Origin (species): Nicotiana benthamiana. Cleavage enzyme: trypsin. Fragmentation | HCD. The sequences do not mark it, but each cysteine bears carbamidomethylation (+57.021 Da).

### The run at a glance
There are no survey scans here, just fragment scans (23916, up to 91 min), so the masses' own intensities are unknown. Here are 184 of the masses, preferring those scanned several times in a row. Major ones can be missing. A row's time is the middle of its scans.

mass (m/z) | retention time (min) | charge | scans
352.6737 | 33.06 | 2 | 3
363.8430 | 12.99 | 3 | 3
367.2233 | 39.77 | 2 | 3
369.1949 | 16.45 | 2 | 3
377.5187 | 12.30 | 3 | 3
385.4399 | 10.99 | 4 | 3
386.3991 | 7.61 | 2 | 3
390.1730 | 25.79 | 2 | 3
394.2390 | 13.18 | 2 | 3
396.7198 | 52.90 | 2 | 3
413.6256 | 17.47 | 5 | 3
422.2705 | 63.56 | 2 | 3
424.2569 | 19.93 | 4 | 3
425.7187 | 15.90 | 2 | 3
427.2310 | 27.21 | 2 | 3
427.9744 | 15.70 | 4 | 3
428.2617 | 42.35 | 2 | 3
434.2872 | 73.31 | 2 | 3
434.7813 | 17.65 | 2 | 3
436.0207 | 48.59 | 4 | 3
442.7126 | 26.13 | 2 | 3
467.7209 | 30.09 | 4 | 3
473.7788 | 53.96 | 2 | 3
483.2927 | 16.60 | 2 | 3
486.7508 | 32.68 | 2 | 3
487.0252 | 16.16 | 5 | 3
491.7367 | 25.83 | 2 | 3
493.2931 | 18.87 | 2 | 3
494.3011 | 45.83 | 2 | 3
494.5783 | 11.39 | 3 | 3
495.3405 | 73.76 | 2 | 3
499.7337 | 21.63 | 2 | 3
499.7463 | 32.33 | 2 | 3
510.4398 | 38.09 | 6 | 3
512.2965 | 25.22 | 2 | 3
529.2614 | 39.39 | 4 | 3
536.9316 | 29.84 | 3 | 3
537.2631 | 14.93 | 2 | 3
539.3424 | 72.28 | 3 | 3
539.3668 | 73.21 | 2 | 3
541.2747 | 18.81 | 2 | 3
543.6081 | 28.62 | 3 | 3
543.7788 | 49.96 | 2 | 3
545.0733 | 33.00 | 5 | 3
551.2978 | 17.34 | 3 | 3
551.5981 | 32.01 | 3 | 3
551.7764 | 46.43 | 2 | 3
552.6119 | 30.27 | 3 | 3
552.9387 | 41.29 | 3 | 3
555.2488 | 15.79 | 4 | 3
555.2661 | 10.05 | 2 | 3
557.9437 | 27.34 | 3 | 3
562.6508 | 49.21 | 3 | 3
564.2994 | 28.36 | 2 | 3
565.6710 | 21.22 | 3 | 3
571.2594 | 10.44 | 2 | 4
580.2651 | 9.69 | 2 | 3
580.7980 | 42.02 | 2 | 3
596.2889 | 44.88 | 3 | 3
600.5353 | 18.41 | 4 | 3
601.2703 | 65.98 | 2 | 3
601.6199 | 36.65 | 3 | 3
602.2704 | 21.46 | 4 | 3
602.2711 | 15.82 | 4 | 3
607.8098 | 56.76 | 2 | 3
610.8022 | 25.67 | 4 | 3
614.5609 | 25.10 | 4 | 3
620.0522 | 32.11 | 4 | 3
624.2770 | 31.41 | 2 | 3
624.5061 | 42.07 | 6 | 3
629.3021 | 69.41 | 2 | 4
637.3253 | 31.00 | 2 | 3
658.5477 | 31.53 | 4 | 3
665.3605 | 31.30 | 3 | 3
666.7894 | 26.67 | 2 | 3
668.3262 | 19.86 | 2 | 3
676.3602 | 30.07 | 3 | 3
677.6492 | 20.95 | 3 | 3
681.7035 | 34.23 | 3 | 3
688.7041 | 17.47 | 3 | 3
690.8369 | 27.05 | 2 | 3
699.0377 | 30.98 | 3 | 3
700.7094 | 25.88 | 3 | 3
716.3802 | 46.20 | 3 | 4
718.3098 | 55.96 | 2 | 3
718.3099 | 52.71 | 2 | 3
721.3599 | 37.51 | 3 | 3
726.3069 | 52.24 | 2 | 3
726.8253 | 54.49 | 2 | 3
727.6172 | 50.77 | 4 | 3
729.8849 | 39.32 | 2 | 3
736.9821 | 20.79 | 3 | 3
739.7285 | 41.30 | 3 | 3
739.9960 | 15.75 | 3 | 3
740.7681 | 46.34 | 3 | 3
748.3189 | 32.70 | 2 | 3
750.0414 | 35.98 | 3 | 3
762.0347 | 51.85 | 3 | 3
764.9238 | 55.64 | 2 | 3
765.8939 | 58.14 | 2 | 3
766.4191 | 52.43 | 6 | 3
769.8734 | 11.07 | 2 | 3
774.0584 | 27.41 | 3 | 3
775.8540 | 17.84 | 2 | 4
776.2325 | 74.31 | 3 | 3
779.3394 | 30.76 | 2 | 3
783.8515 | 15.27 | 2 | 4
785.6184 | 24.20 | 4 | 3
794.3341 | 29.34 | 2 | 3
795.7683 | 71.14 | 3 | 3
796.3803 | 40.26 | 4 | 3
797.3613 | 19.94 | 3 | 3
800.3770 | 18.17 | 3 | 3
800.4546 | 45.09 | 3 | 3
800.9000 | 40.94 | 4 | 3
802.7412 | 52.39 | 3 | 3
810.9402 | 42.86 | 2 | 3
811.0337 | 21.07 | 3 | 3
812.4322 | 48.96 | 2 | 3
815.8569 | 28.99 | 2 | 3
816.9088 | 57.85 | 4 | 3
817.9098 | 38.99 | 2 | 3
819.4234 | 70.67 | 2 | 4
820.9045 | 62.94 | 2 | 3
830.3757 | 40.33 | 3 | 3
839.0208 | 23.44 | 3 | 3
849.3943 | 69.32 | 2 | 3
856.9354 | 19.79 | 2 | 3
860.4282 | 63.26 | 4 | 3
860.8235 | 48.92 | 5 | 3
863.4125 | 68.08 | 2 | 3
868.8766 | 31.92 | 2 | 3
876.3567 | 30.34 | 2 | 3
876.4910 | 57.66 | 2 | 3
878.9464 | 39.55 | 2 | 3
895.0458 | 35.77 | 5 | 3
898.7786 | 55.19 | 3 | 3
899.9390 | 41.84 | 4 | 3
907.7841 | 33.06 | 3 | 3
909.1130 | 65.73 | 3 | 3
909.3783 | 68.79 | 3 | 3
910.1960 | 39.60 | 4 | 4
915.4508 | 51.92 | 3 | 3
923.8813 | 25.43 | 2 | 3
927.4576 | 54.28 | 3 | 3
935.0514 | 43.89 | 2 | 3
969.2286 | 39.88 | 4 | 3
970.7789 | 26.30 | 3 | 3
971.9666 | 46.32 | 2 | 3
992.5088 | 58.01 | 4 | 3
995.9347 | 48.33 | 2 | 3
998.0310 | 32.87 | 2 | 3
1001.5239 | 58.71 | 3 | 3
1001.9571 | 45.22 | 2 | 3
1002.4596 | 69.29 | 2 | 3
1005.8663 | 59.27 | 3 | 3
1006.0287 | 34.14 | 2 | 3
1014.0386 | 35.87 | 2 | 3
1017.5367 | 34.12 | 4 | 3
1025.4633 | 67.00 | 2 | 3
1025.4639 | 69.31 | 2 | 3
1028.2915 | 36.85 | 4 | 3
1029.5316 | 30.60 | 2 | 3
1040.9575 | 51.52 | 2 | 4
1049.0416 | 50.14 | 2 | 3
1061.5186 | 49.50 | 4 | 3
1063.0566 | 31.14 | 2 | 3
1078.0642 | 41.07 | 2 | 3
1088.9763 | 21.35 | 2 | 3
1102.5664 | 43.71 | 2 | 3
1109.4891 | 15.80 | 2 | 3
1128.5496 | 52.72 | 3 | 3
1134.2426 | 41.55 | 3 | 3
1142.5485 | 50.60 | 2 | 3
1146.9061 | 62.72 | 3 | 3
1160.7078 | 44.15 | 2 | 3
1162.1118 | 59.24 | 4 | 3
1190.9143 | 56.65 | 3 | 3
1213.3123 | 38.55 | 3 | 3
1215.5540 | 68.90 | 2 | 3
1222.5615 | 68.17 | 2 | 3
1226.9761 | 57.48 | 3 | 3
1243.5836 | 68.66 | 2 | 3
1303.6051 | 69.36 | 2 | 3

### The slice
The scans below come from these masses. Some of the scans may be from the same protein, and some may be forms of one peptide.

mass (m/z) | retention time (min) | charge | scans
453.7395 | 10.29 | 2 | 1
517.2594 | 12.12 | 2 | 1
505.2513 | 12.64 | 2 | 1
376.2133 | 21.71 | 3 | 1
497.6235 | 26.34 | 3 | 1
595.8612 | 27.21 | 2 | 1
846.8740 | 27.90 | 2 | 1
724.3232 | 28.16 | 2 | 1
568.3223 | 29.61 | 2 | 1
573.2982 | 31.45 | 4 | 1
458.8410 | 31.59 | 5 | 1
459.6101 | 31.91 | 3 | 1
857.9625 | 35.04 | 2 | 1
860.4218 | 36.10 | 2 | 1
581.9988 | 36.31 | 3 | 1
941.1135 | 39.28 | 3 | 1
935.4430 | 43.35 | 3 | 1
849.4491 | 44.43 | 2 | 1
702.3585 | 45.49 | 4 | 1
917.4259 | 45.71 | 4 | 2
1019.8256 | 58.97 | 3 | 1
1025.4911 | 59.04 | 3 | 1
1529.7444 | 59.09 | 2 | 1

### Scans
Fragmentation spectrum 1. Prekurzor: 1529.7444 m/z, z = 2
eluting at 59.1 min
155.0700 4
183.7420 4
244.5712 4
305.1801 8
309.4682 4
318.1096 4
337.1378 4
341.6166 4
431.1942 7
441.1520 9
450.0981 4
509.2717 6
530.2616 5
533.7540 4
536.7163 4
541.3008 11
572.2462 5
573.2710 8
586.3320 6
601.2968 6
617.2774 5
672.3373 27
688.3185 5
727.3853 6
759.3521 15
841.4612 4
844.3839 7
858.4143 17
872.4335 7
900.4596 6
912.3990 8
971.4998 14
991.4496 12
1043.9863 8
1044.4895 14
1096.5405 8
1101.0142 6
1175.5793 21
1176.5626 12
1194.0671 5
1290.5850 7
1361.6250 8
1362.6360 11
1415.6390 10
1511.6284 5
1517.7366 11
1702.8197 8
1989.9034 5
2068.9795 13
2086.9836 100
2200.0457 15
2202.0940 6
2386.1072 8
Fragment assignments: 305.1801 [y3] | 509.2717 [y5] | 844.3839 [y8] | 991.4496 [y9] | 1175.5793 [y11] | 1290.5850 [y12] | 1361.6250 [y13] | 1517.7366 [y15] | 759.3521 [y15^2+] | 1702.8197 [y17] | 1989.9034 [y20] | 2086.9836 [y21] | 1043.9863 [y21^2+] | 2200.0457 [y22] | 318.1096 [b3] | 431.1942 [b4] | 530.2616 [b5] | 601.2968 [b6] | 672.3373 [b7] | 858.4143 [b8] | 971.4998 [b9] | 2386.1072 [b24] | 2068.9795 [y21-H2O] | 1044.4895 [y21^2+ iso1] | 1362.6360 [y13 iso1]
Best match: MDALVAAWLPGTEGQGVADALFGDYGFTGK picked at isotope +1 0.99
Protein: Lysosomal beta glucosidase-like (LOC104234444, A0A1U7X9H3, Nicotiana sylvestris)

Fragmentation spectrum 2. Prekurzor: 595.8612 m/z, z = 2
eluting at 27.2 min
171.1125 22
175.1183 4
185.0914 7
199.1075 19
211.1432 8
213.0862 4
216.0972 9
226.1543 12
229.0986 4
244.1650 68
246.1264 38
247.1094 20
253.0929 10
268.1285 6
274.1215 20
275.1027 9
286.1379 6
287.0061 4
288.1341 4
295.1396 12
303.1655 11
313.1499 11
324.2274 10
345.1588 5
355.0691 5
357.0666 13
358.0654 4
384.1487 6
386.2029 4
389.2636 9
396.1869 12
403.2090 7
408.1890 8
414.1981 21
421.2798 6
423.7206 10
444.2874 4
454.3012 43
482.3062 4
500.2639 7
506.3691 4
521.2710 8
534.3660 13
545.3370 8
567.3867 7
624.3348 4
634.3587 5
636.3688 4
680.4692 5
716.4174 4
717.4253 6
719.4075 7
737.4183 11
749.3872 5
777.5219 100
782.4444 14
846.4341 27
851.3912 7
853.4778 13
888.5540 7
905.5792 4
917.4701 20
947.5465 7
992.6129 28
Fragment assignments: 244.1650 [y2] | 454.3012 [y4] | 567.3867 [y5] | 680.4692 [y6] | 777.5219 [y7] | 389.2636 [y7^2+] | 905.5792 [y8] | 992.6129 [y9] | 545.3370 [y10^2+] | 199.1075 [b2] | 286.1379 [b3] | 414.1981 [b4] | 624.3348 [b6] | 737.4183 [b7] | 947.5465 [b9] | 226.1543 [y2-H2O] | 888.5540 [y8-NH3] | 268.1285 [b3-H2O] | 396.1869 [b4-H2O] | 719.4075 [b7-H2O] | 171.1125 [a2] | 386.2029 [a4] | 185.0914 [internal PS] | 211.1432 [internal PL] | 216.0972 [internal SQ] | 295.1396 [internal PSQ-H2O] | 313.1499 [internal PSQ] | 324.2274 [internal PLL] | 421.2798 [internal PLLP] | 534.3660 [internal PLLPL] | 636.3688 [internal PSQPLL]
Best match: TPSQPLLPLPK 0.99
Protein: Lysosomal beta glucosidase-like (LOC104234444, A0A1U7X9H3, Nicotiana sylvestris)

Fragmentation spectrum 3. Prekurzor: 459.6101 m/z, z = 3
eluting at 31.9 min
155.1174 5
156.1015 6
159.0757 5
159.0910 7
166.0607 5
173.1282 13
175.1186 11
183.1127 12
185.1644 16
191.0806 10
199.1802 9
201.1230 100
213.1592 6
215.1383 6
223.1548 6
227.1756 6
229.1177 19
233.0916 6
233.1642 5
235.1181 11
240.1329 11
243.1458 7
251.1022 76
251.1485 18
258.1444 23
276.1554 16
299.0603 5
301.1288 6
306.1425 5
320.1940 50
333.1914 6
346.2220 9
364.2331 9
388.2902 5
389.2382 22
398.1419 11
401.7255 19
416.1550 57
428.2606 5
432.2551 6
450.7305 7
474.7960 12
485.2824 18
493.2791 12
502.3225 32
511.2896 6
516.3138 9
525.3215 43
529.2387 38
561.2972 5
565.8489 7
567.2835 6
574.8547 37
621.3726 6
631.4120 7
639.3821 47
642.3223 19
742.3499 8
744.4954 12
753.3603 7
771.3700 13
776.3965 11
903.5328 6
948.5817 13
Fragment assignments: 388.2902 [y3] | 631.4120 [y5] | 744.4954 [y6] | 948.5817 [y8] | 474.7960 [y8^2+] | 525.3215 [y9^2+] | 574.8547 [y10^2+] | 229.1177 [b2] | 516.3138 [y9-H2O^2+] | 565.8489 [y10-H2O^2+] | 201.1230 [a2] | 240.1329 [internal VTG-H2O] | 258.1444 [internal VTG] | 306.1425 [internal TGF]
Best match: DLVTGFLKDKLK 0.99
Protein: Lysosomal beta glucosidase-like (LOC104234444, A0A1U7X9H3, Nicotiana sylvestris)

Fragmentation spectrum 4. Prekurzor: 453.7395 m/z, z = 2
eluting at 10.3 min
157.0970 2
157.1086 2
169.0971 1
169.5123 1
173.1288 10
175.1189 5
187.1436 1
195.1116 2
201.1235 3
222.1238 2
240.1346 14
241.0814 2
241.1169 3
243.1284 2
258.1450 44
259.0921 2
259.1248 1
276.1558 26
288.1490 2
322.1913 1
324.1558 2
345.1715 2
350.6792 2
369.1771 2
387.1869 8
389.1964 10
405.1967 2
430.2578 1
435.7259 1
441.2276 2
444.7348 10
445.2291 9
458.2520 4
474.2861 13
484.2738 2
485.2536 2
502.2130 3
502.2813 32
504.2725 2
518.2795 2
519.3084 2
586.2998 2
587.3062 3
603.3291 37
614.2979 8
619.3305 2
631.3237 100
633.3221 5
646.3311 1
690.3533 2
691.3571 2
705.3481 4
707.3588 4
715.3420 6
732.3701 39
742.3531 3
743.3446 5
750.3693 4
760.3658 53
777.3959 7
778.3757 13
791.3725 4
Fragment assignments: 276.1558 [y2] | 405.1967 [y3] | 518.2795 [y4] | 619.3305 [y5] | 750.3693 [y6] | 288.1490 [b2] | 389.1964 [b3] | 502.2813 [b4] | 631.3237 [b5] | 760.3658 [b6] | 258.1450 [y2-H2O] | 387.1869 [y3-H2O] | 484.2738 [b4-H2O] | 485.2536 [b4-NH3] | 243.1284 [b4-NH3^2+] | 614.2979 [b5-NH3] | 742.3531 [b6-H2O] | 743.3446 [b6-NH3] | 474.2861 [a4] | 603.3291 [a5] | 732.3701 [a6] | 444.7348 [parent-H2O^2+] | 445.2291 [parent-NH3^2+] | 241.0814 [internal EE-H2O] | 259.0921 [internal EE]
Best match: RMTLEEK 0.99
Protein: Lysosomal beta glucosidase-like (LOC104234444, A0A1U7X9H3, Nicotiana sylvestris)

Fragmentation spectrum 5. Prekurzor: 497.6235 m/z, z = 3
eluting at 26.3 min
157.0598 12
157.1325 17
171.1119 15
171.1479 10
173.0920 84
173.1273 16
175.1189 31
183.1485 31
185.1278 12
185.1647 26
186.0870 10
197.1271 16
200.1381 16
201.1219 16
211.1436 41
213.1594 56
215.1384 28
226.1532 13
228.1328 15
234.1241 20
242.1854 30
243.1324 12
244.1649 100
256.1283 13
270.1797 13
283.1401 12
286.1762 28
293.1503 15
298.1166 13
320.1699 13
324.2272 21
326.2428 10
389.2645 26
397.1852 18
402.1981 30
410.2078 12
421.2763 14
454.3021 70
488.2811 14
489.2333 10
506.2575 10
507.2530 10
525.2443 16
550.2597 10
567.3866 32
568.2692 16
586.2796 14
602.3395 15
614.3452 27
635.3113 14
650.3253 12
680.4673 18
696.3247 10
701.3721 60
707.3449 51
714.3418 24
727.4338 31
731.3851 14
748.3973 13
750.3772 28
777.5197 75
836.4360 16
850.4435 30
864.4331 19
Against scan 2, this peptide measures about 300.14 Da heavier. Recurring here: that scan's y2, y4, y5, y6, y7 and y7^2+. Shifted by that mass: scan 2's b3 to 586.2796 (b6 here), b4 to 714.3418 (b7 here).
Fragment assignments: 244.1649 [y2] | 454.3021 [y4] | 567.3866 [y5] | 680.4673 [y6] | 777.5197 [y7] | 389.2645 [y7^2+] | 402.1981 [b4] | 586.2796 [b6] | 714.3418 [b7] | 226.1532 [y2-H2O] | 283.1401 [b3-H2O] | 568.2692 [b6-H2O] | 696.3247 [b7-H2O] | 324.2272 [internal PLL]
Best match: N[+0.9840]GKTPSQPLLPLPK 0.95
Protein: Lysosomal beta glucosidase-like (LOC104234444, A0A1U7X9H3, Nicotiana sylvestris)

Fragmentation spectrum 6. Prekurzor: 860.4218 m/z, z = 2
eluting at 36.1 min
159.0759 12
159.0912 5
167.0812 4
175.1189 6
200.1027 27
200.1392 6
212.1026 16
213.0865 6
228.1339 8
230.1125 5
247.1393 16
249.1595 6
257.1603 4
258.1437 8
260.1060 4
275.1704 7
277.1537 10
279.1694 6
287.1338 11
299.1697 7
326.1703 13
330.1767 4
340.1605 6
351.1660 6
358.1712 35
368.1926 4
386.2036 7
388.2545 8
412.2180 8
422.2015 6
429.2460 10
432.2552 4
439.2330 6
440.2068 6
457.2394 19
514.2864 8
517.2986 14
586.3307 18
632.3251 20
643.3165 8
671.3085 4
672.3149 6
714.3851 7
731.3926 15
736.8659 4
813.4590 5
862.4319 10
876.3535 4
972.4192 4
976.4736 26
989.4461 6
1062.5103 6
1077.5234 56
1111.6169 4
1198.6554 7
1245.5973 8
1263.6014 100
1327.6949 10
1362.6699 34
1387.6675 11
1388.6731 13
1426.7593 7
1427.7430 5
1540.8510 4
Fragment assignments: 275.1704 [y2] | 388.2545 [y3] | 517.2986 [y4] | 632.3251 [y5] | 731.3926 [y6] | 862.4319 [y7] | 976.4736 [y8] | 1077.5234 [y9] | 1263.6014 [y10] | 1362.6699 [y11] | 159.0759 [b2] | 230.1125 [b3] | 358.1712 [b4] | 457.2394 [b5] | 643.3165 [b6] | 989.4461 [b9] | 257.1603 [y2-H2O] | 258.1437 [y2-NH3] | 1245.5973 [y10-H2O] | 736.8659 [y12-H2O^2+] | 212.1026 [b3-H2O] | 340.1605 [b4-H2O] | 439.2330 [b5-H2O] | 972.4192 [b9-NH3] | 330.1767 [a4] | 429.2460 [a5] | 200.1027 [internal AQ] | 200.1392 [internal QV-CO] | 228.1339 [internal QV] | 287.1338 [internal SAQ] | 299.1697 [internal AQV] | 386.2036 [internal SAQV] | 159.0912 [Imm-W]
Best match: ASAQVWTNMVDEIQK 0.99
Protein: Lysosomal beta glucosidase-like (LOC104234444, A0A1U7X9H3, Nicotiana sylvestris)

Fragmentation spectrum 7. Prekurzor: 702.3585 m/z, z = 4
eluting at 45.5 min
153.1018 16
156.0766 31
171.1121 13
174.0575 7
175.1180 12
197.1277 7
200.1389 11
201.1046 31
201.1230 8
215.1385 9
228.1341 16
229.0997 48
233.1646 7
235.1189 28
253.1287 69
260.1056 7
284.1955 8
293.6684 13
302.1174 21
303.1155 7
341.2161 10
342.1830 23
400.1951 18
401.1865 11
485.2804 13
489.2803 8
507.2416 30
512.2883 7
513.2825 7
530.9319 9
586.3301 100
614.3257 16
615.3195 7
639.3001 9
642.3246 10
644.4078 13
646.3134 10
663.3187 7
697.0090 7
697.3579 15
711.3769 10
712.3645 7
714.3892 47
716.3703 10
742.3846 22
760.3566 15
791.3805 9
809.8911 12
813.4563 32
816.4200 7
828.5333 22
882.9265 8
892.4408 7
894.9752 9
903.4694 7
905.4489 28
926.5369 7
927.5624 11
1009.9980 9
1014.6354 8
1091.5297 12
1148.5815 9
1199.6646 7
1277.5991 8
Fragment assignments: 156.0766 [y1] | 253.1287 [y2] | 400.1951 [y3] | 513.2825 [y4] | 614.3257 [y5] | 742.3846 [y7] | 905.4489 [y8] | 1009.9980 [y19^2+] | 1091.5297 [y20^2+] | 171.1121 [b2] | 284.1955 [b3] | 512.2883 [b5] | 235.1189 [y2-H2O] | 153.1018 [b2-H2O] | 342.1830 [internal IPM]
Best match: LGIPMIYGIDAVHGHNNVYGATIFPH 0.90
Protein: Lysosomal beta glucosidase-like (LOC104234444, A0A1U7X9H3, Nicotiana sylvestris)

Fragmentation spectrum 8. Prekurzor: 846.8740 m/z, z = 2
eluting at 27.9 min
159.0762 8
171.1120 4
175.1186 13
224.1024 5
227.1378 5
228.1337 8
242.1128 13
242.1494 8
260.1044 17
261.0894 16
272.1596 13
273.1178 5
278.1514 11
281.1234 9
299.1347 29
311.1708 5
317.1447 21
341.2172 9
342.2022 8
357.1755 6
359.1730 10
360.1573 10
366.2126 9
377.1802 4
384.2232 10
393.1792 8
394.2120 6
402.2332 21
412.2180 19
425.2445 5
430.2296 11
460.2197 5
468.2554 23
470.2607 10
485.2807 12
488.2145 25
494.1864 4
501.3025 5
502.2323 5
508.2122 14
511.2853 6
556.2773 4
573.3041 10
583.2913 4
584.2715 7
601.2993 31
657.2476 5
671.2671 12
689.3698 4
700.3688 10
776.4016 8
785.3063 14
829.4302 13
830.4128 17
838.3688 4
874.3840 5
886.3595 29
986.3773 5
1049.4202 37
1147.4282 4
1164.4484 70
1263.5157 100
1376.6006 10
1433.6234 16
Fragment assignments: 278.1514 [y2] | 393.1792 [y3] | 671.2671 [y5] | 785.3063 [y6] | 886.3595 [y7] | 1049.4202 [y8] | 1164.4484 [y9] | 1263.5157 [y10] | 1376.6006 [y11] | 1433.6234 [y12] | 159.0762 [b2] | 317.1447 [b4] | 430.2296 [b5] | 1147.4282 [y9-NH3] | 242.1128 [b3-H2O] | 299.1347 [b4-H2O] | 412.2180 [b5-H2O] | 511.2853 [b6-H2O] | 402.2332 [a5] | 171.1120 [internal GI] | 272.1596 [internal TGI] | 494.1864 [internal DYTN]
Best match: GTTGIVDYTNYDDMK 0.99
Protein: a variant or close relative of Serine/arginine-rich-splicing factor SR34-like isoform X1 (LOC104245536, A0A1U7Y5Q7, Nicotiana sylvestris)

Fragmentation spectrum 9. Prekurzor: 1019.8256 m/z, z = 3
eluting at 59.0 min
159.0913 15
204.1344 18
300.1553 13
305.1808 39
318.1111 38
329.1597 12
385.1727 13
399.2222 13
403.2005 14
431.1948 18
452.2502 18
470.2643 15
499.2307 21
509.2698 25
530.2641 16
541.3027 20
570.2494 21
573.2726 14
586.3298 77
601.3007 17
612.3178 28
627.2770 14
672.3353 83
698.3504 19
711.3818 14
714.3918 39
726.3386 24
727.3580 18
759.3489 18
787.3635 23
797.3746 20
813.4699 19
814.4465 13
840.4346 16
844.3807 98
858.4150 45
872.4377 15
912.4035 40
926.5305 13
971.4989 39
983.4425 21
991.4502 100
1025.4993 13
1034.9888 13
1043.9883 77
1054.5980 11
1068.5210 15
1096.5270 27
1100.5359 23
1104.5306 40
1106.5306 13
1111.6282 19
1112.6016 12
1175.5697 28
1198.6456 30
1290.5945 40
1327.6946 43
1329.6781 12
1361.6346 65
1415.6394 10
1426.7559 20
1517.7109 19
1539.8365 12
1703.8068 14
Fragment assignments: 204.1344 [y2] | 305.1808 [y3] | 452.2502 [y4] | 509.2698 [y5] | 787.3635 [y7] | 844.3807 [y8] | 991.4502 [y9] | 1104.5306 [y10] | 1175.5697 [y11] | 1290.5945 [y12] | 1361.6346 [y13] | 1517.7109 [y15] | 1043.9883 [y21^2+] | 1100.5359 [y22^2+] | 318.1111 [b3] | 431.1948 [b4] | 530.2641 [b5] | 601.3007 [b6] | 672.3353 [b7] | 858.4150 [b8] | 971.4989 [b9] | 1034.9888 [y21-H2O^2+] | 403.2005 [a4] | 300.1553 [internal DAL] | 329.1597 [internal AAW] | 385.1727 [internal PGTE] | 399.2222 [internal DALV] | 570.2494 [internal PGTEGQ] | 159.0913 [Imm-W]
Best match: MDALVAAWLPGTEGQGVADALFGDYGFTGK 0.99
Protein: Lysosomal beta glucosidase-like (LOC104234444, A0A1U7X9H3, Nicotiana sylvestris)

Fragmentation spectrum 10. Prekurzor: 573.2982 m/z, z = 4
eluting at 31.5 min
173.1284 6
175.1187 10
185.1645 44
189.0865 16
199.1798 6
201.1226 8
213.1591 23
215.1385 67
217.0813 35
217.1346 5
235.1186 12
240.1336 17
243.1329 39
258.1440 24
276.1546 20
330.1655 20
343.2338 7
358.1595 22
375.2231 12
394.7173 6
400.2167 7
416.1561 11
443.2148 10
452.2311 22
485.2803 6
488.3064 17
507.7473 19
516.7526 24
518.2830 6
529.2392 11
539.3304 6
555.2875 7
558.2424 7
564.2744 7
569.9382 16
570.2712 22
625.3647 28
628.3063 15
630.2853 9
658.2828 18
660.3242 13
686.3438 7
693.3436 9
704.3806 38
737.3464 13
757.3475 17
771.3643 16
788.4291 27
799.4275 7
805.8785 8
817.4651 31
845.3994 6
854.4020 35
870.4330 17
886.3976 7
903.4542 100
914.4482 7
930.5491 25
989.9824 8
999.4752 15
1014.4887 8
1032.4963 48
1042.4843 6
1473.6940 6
Fragment assignments: 175.1187 [y1] | 443.2148 [y3] | 558.2424 [y4] | 686.3438 [y5] | 799.4275 [y6] | 400.2167 [y6^2+] | 914.4482 [y7] | 1473.6940 [y12] | 737.3464 [y12^2+] | 805.8785 [y13^2+] | 854.4020 [y14^2+] | 569.9382 [y14^3+] | 989.9824 [y17^2+] | 660.3242 [y17^3+] | 693.3436 [y18^3+] | 213.1591 [b2] | 845.3994 [y14-H2O^2+] | 185.1645 [a2] | 240.1336 [internal VTG-H2O] | 258.1440 [internal VTG] | 570.2712 [y14^3+ iso1]
Best match: VLVTGLPHSASWQDLKDHMR 0.99
Protein: Serine/arginine-rich-splicing factor SR34-like isoform X1 (LOC104245536, A0A1U7Y5Q7, Nicotiana sylvestris)

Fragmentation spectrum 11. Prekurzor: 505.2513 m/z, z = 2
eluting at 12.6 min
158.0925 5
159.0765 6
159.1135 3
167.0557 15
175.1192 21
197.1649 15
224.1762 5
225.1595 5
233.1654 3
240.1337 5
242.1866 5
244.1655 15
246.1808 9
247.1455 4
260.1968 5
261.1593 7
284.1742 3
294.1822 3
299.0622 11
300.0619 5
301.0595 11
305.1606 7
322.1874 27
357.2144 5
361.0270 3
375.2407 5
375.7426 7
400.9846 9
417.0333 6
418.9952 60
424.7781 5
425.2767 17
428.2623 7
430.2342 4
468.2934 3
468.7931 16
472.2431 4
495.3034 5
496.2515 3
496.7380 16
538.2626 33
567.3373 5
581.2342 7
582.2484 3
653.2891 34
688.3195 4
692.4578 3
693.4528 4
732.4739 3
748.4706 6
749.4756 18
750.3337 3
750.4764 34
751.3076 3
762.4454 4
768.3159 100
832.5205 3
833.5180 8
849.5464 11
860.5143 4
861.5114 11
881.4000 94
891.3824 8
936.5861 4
Fragment assignments: 175.1192 [y1] | 322.1874 [y2] | 538.2626 [y4] | 653.2891 [y5] | 768.3159 [y6] | 881.4000 [y7] | 242.1866 [b2] | 357.2144 [b3] | 472.2431 [b4] | 688.3195 [b6] | 158.0925 [y1-NH3] | 305.1606 [y2-NH3] | 224.1762 [b2-H2O] | 225.1595 [b2-NH3] | 496.2515 [parent-H2O^2+] | 496.7380 [parent-NH3^2+]
Best match: KLDDSEFR 0.99
Protein: a variant or close relative of Serine/arginine-rich-splicing factor SR34-like isoform X1 (LOC104245536, A0A1U7Y5Q7, Nicotiana sylvestris)

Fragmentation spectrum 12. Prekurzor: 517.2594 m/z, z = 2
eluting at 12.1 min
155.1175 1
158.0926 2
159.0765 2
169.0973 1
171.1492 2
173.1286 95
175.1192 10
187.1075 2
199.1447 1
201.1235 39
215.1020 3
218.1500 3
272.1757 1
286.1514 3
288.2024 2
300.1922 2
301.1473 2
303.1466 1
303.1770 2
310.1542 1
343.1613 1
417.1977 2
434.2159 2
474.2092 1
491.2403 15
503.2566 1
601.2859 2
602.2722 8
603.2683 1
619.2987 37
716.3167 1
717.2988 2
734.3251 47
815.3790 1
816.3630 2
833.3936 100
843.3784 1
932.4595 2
Fragment assignments: 175.1192 [y1] | 303.1770 [y2] | 434.2159 [y3] | 491.2403 [y4] | 619.2987 [y5] | 310.1542 [y5^2+] | 734.3251 [y6] | 833.3936 [y7] | 417.1977 [y7^2+] | 932.4595 [y8] | 201.1235 [b2] | 300.1922 [b3] | 158.0926 [y1-NH3] | 286.1514 [y2-NH3] | 474.2092 [y4-NH3] | 602.2722 [y5-NH3] | 716.3167 [y6-H2O] | 717.2988 [y6-NH3] | 815.3790 [y7-H2O] | 816.3630 [y7-NH3] | 173.1286 [a2] | 171.1492 [internal VV-CO] | 187.1075 [internal VD-CO] | 199.1447 [internal VV] | 215.1020 [internal VD] | 343.1613 [internal VDQ]
Best match: TVVDQGMQR 0.99
Protein: Small ribosomal subunit protein uS11c (rps11, Q3C1M2, Nicotiana sylvestris)

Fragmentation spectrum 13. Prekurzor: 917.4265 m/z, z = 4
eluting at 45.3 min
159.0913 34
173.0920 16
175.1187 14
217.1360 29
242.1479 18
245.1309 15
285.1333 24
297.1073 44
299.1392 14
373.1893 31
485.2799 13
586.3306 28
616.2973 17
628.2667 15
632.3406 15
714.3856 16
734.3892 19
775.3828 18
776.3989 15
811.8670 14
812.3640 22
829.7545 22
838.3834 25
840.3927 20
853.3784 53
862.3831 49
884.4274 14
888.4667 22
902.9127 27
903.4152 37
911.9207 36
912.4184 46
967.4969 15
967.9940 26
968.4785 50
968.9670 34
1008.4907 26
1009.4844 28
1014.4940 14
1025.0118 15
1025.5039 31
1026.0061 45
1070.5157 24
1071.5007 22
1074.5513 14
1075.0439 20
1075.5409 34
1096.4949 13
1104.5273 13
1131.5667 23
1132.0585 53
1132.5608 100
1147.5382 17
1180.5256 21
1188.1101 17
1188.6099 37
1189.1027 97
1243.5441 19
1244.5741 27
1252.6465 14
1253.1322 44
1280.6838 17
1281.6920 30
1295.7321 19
Fragment assignments: 297.1073 [y2] | 628.2667 [y5] | 1096.4949 [y9] | 1243.5441 [y10] | 285.1333 [b2] | 884.4274 [b9] | 811.8670 [b16^2+] | 862.3831 [b17^2+] | 911.9207 [b18^2+] | 968.4785 [b19^2+] | 1014.4940 [y18-NH3^2+] | 1071.5007 [y19-NH3^2+] | 853.3784 [b17-H2O^2+] | 902.9127 [b18-H2O^2+] | 903.4152 [b18-NH3^2+] | 1147.5382 [b23-NH3^2+] | 812.3640 [b16^2+ iso1] | 912.4184 [b18^2+ iso1]
Best match: HFVGDGGTLHGVDESNTVISSNSLFSIHMPAYYD 0.90
Protein: Lysosomal beta glucosidase-like (LOC104234444, A0A1U7X9H3, Nicotiana sylvestris)

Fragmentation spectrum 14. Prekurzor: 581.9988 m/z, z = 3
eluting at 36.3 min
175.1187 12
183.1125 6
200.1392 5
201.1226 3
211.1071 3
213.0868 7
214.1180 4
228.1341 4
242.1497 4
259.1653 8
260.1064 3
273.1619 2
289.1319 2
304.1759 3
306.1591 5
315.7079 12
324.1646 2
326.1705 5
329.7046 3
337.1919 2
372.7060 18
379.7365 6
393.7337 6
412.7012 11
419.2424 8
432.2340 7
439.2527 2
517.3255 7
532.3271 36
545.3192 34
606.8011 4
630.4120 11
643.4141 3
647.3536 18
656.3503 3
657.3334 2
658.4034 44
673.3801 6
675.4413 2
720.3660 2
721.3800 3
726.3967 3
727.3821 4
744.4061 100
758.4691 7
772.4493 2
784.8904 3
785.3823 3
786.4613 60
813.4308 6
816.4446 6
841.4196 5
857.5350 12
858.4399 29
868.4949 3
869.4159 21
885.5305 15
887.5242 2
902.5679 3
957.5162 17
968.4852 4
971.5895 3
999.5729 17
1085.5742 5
Fragment assignments: -
Best match: not identified

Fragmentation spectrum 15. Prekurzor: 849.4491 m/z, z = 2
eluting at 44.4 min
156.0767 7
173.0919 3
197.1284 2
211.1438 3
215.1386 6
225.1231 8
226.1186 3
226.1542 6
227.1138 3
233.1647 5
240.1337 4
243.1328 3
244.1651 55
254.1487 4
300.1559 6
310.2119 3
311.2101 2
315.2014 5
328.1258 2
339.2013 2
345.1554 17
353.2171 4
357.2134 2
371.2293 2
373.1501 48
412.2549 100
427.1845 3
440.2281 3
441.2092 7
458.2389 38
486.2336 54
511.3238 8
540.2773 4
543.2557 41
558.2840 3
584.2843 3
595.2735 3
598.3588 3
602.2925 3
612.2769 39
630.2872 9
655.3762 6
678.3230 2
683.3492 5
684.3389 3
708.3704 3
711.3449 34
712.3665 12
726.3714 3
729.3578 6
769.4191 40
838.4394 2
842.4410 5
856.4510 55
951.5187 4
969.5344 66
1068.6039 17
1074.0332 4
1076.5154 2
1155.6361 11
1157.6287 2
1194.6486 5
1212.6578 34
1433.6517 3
Fragment assignments: 244.1651 [y2] | 315.2014 [y3] | 412.2549 [y4] | 511.3238 [y5] | 598.3588 [y6] | 655.3762 [y7] | 769.4191 [y9] | 856.4510 [y10] | 969.5344 [y11] | 1068.6039 [y12] | 1155.6361 [y13] | 1212.6578 [y14] | 373.1501 [b3] | 486.2336 [b4] | 543.2557 [b5] | 630.2872 [b6] | 729.3578 [b7] | 842.4410 [b8] | 226.1542 [y2-H2O] | 838.4394 [y10-H2O] | 951.5187 [y11-H2O] | 1194.6486 [y14-H2O] | 612.2769 [b6-H2O] | 711.3449 [b7-H2O] | 345.1554 [a3] | 458.2389 [a4] | 602.2925 [a6] | 197.1284 [internal VP] | 357.2134 [internal IGSV]
Best match: [-17.0265]-QNFIGSVLSGGGSVPAPK 0.99
Protein: Lysosomal beta glucosidase-like (LOC104234444, A0A1U7X9H3, Nicotiana sylvestris)

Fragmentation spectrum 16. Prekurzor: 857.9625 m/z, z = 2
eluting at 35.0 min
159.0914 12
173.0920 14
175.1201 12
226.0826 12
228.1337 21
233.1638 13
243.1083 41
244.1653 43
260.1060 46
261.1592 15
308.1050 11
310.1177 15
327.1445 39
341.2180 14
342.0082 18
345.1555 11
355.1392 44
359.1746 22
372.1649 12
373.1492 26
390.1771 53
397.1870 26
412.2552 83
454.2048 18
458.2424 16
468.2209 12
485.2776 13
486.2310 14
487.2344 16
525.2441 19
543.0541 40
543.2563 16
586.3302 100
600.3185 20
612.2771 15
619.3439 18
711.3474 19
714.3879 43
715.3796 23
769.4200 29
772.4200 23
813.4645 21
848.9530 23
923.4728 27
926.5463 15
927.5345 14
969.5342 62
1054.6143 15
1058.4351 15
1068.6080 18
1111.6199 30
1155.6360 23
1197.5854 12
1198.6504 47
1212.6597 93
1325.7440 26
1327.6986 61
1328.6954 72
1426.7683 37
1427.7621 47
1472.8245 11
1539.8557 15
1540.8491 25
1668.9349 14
Relative to scan 15, this peptide measures about 17.03 Da heavier. Shared peaks include that scan's y2, y4, y9, y11, y12, y13 and y14. Shifted by that mass: scan 15's b3 to 390.1771.
Fragment assignments: 244.1653 [y2] | 412.2552 [y4] | 769.4200 [y9] | 969.5342 [y11] | 1068.6080 [y12] | 1155.6360 [y13] | 1212.6597 [y14] | 1325.7440 [y15] | 1472.8245 [y16] | 243.1083 [b2] | 390.1771 [b3] | 226.0826 [b2-NH3] | 372.1649 [b3-H2O] | 373.1492 [b3-NH3] | 486.2310 [b4-NH3] | 543.2563 [b5-NH3] | 848.9530 [parent-H2O^2+]
Best match: QNFIGSVLSGGGSVPAPK 0.99
Protein: Lysosomal beta glucosidase-like (LOC104234444, A0A1U7X9H3, Nicotiana sylvestris)

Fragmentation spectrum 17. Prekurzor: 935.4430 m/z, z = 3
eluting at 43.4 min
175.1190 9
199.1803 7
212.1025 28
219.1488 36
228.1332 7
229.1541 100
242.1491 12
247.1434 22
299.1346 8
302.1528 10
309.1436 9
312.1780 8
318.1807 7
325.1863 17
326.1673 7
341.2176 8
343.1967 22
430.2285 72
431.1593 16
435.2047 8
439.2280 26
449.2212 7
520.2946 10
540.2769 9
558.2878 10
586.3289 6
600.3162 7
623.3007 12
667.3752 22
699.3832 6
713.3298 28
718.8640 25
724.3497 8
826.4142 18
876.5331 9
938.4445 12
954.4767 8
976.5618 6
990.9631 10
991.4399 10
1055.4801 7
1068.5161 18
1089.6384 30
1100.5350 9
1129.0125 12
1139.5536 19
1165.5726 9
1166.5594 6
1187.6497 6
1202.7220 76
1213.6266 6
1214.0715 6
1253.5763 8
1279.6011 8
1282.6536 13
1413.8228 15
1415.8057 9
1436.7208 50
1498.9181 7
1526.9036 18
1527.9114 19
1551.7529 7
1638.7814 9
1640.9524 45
Fragment assignments: 175.1190 [y1] | 312.1780 [y2] | 713.3298 [y6] | 826.4142 [y7] | 954.4767 [y8] | 1068.5161 [y9] | 1139.5536 [y10] | 1436.7208 [y13] | 718.8640 [y13^2+] | 1551.7529 [y14] | 1638.7814 [y15] | 990.9631 [y18^2+] | 1055.4801 [y19^2+] | 1129.0125 [y20^2+] | 1214.0715 [y22^2+] | 1279.6011 [y23^2+] | 247.1434 [b2] | 435.2047 [b4] | 938.4445 [b8] | 1253.5763 [b11] | 219.1488 [a2] | 302.1528 [internal MGL] | 318.1807 [internal GLF] | 431.1593 [internal PMSD] | 449.2212 [internal MGLF]
Best match: FVMGLFENPMSDPSLANQLGSQEHR 0.99
Protein: Lysosomal beta glucosidase-like (LOC104234444, A0A1U7X9H3, Nicotiana sylvestris)

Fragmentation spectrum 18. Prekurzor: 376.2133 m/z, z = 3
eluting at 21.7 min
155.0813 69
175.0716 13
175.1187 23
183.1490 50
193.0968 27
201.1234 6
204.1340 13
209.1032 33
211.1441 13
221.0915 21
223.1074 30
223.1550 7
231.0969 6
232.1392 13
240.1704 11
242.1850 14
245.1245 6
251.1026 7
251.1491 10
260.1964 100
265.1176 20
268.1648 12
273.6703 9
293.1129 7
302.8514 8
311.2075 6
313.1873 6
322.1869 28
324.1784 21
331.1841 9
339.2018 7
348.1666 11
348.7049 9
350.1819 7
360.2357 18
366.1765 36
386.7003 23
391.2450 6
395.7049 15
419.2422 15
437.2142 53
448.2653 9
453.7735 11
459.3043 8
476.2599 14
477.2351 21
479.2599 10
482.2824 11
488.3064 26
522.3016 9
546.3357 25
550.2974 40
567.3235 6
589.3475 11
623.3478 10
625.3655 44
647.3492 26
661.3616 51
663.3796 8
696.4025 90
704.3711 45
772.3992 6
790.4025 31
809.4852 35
Fragment assignments: 260.1964 [y2] | 488.3064 [y4] | 625.3655 [y5] | 313.1873 [y5^2+] | 696.4025 [y6] | 348.7049 [y6^2+] | 809.4852 [y7] | 453.7735 [y8^2+] | 302.8514 [y8^3+] | 482.2824 [y9^2+] | 221.0915 [b2] | 242.1850 [y2-H2O] | 193.0968 [a2] | 268.1648 [internal GPI] | 322.1869 [internal IAH] | 339.2018 [internal GPIA] | 366.1765 [internal HID] | 419.2422 [internal PIAH] | 437.2142 [internal AHID] | 479.2599 [internal HIDL] | 647.3492 [internal PIAHID]
Best match: YGPIAHIDLK 0.99
Protein: Serine/arginine-rich-splicing factor SR34-like isoform X1 (LOC104245536, A0A1U7Y5Q7, Nicotiana sylvestris)

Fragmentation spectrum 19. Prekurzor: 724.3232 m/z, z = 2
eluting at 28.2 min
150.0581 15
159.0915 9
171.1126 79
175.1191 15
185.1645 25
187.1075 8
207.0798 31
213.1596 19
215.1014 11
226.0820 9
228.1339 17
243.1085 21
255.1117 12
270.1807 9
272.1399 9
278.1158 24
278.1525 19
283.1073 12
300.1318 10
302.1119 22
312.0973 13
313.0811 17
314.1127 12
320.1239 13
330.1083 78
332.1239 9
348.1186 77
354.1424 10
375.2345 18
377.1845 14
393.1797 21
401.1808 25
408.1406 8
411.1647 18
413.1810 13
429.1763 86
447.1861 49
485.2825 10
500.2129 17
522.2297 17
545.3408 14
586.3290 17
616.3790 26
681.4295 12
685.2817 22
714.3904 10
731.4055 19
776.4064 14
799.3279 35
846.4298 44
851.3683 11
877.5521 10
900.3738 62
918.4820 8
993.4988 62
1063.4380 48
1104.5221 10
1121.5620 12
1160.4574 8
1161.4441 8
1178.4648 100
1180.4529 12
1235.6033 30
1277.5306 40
Fragment assignments: 278.1525 [y2] | 393.1797 [y3] | 685.2817 [y5] | 799.3279 [y6] | 900.3738 [y7] | 1063.4380 [y8] | 1178.4648 [y9] | 1277.5306 [y10] | 171.1126 [b2] | 270.1807 [b3] | 1160.4574 [y9-H2O] | 1161.4441 [y9-NH3] | 408.1406 [internal YED]
Best match: GIVDYTNYEDMK 0.99
Protein: a variant or close relative of Serine/arginine-rich-splicing factor SR34-like isoform X1 (LOC104245536, A0A1U7Y5Q7, Nicotiana sylvestris)

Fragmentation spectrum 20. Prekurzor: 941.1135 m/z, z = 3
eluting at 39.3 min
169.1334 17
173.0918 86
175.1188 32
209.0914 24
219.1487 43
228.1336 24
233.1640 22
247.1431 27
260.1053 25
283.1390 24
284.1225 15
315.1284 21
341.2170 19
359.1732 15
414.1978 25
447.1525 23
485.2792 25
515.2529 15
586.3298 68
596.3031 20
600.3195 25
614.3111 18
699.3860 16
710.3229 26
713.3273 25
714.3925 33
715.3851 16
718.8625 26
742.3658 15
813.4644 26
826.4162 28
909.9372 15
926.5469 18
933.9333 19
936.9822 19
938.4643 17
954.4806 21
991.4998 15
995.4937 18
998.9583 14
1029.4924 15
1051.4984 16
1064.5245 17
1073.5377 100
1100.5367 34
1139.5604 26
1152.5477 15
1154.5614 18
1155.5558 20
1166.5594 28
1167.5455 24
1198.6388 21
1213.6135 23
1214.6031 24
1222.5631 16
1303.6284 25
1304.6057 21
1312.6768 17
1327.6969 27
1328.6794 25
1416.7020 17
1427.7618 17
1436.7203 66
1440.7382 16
Fragment assignments: 175.1188 [y1] | 713.3273 [y6] | 826.4162 [y7] | 954.4806 [y8] | 1139.5604 [y10] | 1436.7203 [y13] | 718.8625 [y13^2+] | 998.9583 [y18^2+] | 247.1431 [b2] | 1051.4984 [y9-NH3] | 219.1487 [a2] | 447.1525 [internal PM[+15.9949]SD]
Best match: FVMGLFENPM[+15.9949]SDPSLANQLGSQEHR picked at isotope +1 0.70; or FVM[+15.9949]GLFENPMSDPSLANQLGSQEHR picked at isotope +1 0.20
Protein: Lysosomal beta glucosidase-like (LOC104234444, A0A1U7X9H3, Nicotiana sylvestris)

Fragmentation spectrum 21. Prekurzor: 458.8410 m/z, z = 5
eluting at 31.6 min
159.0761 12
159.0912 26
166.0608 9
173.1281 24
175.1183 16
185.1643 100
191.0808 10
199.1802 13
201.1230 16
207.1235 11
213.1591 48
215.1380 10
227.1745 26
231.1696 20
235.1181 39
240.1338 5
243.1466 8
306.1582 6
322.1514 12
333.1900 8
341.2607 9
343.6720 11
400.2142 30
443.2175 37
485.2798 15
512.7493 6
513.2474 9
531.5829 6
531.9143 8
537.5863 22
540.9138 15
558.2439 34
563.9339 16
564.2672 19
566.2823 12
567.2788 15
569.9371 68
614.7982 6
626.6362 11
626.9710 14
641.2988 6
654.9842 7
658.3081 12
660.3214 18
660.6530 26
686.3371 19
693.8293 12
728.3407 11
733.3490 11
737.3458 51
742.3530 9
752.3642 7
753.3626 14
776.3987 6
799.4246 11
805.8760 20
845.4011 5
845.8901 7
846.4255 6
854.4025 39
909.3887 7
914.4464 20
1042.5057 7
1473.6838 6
The same neutral mass as scan 10, at another charge and at about the same time. Recurring here: that scan's y6^2+, y7, y12, y12^2+, y13^2+, y14^2+, y14^3+ and y17^3+.
Fragment assignments: 175.1183 [y1] | 306.1582 [y2] | 443.2175 [y3] | 558.2439 [y4] | 686.3371 [y5] | 343.6720 [y5^2+] | 799.4246 [y6] | 400.2142 [y6^2+] | 914.4464 [y7] | 1042.5057 [y8] | 614.7982 [y9^2+] | 658.3081 [y10^2+] | 693.8293 [y11^2+] | 1473.6838 [y12] | 737.3458 [y12^2+] | 805.8760 [y13^2+] | 537.5863 [y13^3+] | 854.4025 [y14^2+] | 569.9371 [y14^3+] | 626.6362 [y16^3+] | 660.3214 [y17^3+] | 213.1591 [b2] | 512.7493 [y8-H2O^2+] | 513.2474 [y8-NH3^2+] | 728.3407 [y12-H2O^2+] | 845.4011 [y14-H2O^2+] | 845.8901 [y14-NH3^2+] | 185.1643 [a2] | 159.0761 [internal TG] | 173.1281 [internal VT-CO] | 201.1230 [internal VT] | 207.1235 [internal PH-CO] | 235.1181 [internal PH] | 322.1514 [internal PHS] | 159.0912 [Imm-W] | 626.9710 [y16^3+ iso1] | 660.6530 [y17^3+ iso1]
Best match: VLVTGLPHSASWQDLKDHMR 0.99
Protein: Serine/arginine-rich-splicing factor SR34-like isoform X1 (LOC104245536, A0A1U7Y5Q7, Nicotiana sylvestris)

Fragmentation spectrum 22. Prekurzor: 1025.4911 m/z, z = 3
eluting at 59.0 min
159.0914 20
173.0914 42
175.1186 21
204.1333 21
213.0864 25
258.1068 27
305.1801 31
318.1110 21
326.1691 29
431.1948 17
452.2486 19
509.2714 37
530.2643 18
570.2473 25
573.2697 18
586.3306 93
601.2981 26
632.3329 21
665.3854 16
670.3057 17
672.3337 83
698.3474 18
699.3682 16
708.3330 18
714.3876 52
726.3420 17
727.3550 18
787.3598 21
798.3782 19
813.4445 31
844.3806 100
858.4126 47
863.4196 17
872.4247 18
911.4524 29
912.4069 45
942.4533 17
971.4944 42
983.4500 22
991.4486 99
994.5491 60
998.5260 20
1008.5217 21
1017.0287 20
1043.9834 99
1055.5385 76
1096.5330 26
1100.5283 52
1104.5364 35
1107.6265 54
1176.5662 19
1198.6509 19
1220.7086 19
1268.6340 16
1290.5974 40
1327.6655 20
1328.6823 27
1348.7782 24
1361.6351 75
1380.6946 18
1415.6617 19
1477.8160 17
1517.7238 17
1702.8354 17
Fragment assignments: 204.1333 [y2] | 305.1801 [y3] | 452.2486 [y4] | 509.2714 [y5] | 787.3598 [y7] | 844.3806 [y8] | 991.4486 [y9] | 1104.5364 [y10] | 1290.5974 [y12] | 1361.6351 [y13] | 1517.7238 [y15] | 318.1110 [b3] | 431.1948 [b4] | 530.2643 [b5] | 601.2981 [b6] | 672.3337 [b7] | 858.4126 [b8] | 971.4944 [b9] | 258.1068 [internal ADA] | 159.0914 [Imm-W]
Best match: MDALVAAWLP[+15.9949]GTEGQGVADALFGDYGFTGK picked at isotope +1 0.70; or MDALVAAW[+15.9949]LPGTEGQGVADALFGDYGFTGK picked at isotope +1 0.25
Protein: Lysosomal beta glucosidase-like (LOC104234444, A0A1U7X9H3, Nicotiana sylvestris)

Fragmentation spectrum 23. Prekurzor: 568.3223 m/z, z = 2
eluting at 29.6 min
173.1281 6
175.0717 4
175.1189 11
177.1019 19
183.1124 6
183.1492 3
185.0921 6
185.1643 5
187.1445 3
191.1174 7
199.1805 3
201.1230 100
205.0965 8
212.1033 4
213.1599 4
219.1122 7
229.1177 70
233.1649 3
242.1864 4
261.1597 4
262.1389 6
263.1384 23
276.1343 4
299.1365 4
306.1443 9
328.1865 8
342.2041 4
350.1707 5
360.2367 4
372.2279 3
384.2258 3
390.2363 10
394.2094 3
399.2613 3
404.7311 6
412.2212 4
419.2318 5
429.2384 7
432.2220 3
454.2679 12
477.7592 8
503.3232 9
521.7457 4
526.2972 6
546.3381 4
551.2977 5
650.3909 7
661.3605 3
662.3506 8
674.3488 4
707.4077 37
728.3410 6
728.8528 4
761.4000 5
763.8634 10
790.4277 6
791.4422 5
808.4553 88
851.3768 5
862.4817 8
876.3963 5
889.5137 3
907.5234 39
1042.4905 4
Against scan 3, this peptide measures about 241.18 Da lighter. Recurring here: that scan's b2. Shifted by that mass, divided by the ion's charge: that scan's y5 to 390.2363 (y3 here), y6 to 503.3232 (y4 here), y8 to 707.4077 (y6 here), y9^2+ to 404.7311 (y7^2+ here), y10^2+ to 454.2679 (y8^2+ here).
Fragment assignments: 262.1389 [y2] | 390.2363 [y3] | 503.3232 [y4] | 650.3909 [y5] | 707.4077 [y6] | 808.4553 [y7] | 404.7311 [y7^2+] | 907.5234 [y8] | 454.2679 [y8^2+] | 229.1177 [b2] | 328.1865 [b3] | 429.2384 [b4] | 372.2279 [y3-H2O] | 889.5137 [y8-H2O] | 201.1230 [a2] | 177.1019 [internal GF-CO] | 185.1643 [internal LV-CO] | 205.0965 [internal GF] | 213.1599 [internal LV] | 233.1649 [internal FL-CO] | 242.1864 [internal LK] | 261.1597 [internal FL] | 306.1443 [internal TGF] | 419.2318 [internal TGFL]
Best match: DLVTGFLKDK 0.99
Protein: Lysosomal beta glucosidase-like (LOC104234444, A0A1U7X9H3, Nicotiana sylvestris)

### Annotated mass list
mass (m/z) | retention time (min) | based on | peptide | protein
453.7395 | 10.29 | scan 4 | RMTLEEK | Lysosomal beta glucosidase-like (A0A1U7X9H3)
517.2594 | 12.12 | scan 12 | TVVDQGMQR | rps11
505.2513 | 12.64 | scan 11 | KLDDSEFR | a variant or close relative of Serine/arginine-rich-splicing factor SR34-like isoform X1 (A0A1U7Y5Q7)
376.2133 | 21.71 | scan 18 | YGPIAHIDLK | Serine/arginine-rich-splicing factor SR34-like isoform X1 (A0A1U7Y5Q7)
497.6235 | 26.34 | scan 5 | N[+0.9840]GKTPSQPLLPLPK | Lysosomal beta glucosidase-like (A0A1U7X9H3)
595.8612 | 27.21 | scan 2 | TPSQPLLPLPK | Lysosomal beta glucosidase-like (A0A1U7X9H3)
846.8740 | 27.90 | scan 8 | GTTGIVDYTNYDDMK | a variant or close relative of Serine/arginine-rich-splicing factor SR34-like isoform X1 (A0A1U7Y5Q7)
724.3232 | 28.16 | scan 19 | GIVDYTNYEDMK | a variant or close relative of Serine/arginine-rich-splicing factor SR34-like isoform X1 (A0A1U7Y5Q7)
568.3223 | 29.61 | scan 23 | DLVTGFLKDK | Lysosomal beta glucosidase-like (A0A1U7X9H3)
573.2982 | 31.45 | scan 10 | VLVTGLPHSASWQDLKDHMR | Serine/arginine-rich-splicing factor SR34-like isoform X1 (A0A1U7Y5Q7)
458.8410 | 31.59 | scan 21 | VLVTGLPHSASWQDLKDHMR | Serine/arginine-rich-splicing factor SR34-like isoform X1 (A0A1U7Y5Q7)
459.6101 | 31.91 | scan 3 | DLVTGFLKDKLK | Lysosomal beta glucosidase-like (A0A1U7X9H3)
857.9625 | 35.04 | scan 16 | QNFIGSVLSGGGSVPAPK | Lysosomal beta glucosidase-like (A0A1U7X9H3)
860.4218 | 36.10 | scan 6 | ASAQVWTNMVDEIQK | Lysosomal beta glucosidase-like (A0A1U7X9H3)
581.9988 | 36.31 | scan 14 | unlabelled | -
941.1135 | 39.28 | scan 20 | FVMGLFENPM[+15.9949]SDPSLANQLGSQEHR picked at isotope +1 (site uncertain) | Lysosomal beta glucosidase-like (A0A1U7X9H3)
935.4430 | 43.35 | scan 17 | FVMGLFENPMSDPSLANQLGSQEHR | Lysosomal beta glucosidase-like (A0A1U7X9H3)
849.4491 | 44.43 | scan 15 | [-17.0265]-QNFIGSVLSGGGSVPAPK | Lysosomal beta glucosidase-like (A0A1U7X9H3)
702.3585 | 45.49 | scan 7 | LGIPMIYGIDAVHGHNNVYGATIFPH | Lysosomal beta glucosidase-like (A0A1U7X9H3)
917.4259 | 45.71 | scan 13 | HFVGDGGTLHGVDESNTVISSNSLFSIHMPAYYD | Lysosomal beta glucosidase-like (A0A1U7X9H3)
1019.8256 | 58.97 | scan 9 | MDALVAAWLPGTEGQGVADALFGDYGFTGK | Lysosomal beta glucosidase-like (A0A1U7X9H3)
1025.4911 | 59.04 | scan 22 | MDALVAAWLP[+15.9949]GTEGQGVADALFGDYGFTGK picked at isotope +1 (site uncertain) | Lysosomal beta glucosidase-like (A0A1U7X9H3)
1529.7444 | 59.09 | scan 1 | MDALVAAWLPGTEGQGVADALFGDYGFTGK picked at isotope +1 | Lysosomal beta glucosidase-like (A0A1U7X9H3)

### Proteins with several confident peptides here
- Scans 1, 2, 3, 4, 5, 6, 7, 9, 13, 15, 16, 17, 20, 22 and 23: 11 peptides of Lysosomal beta glucosidase-like (LOC104234444, A0A1U7X9H3, Nicotiana sylvestris). These scans cover residues 45-51, 70-102, 109-134, 230-263, 289-300, 377-401, 417-430 and 560-589 of its 628 residues.
- Scans 8, 10, 11, 18, 19 and 21: 5 peptides of Serine/arginine-rich-splicing factor SR34-like isoform X1 (LOC104245536, A0A1U7Y5Q7, Nicotiana sylvestris) or of its close relatives.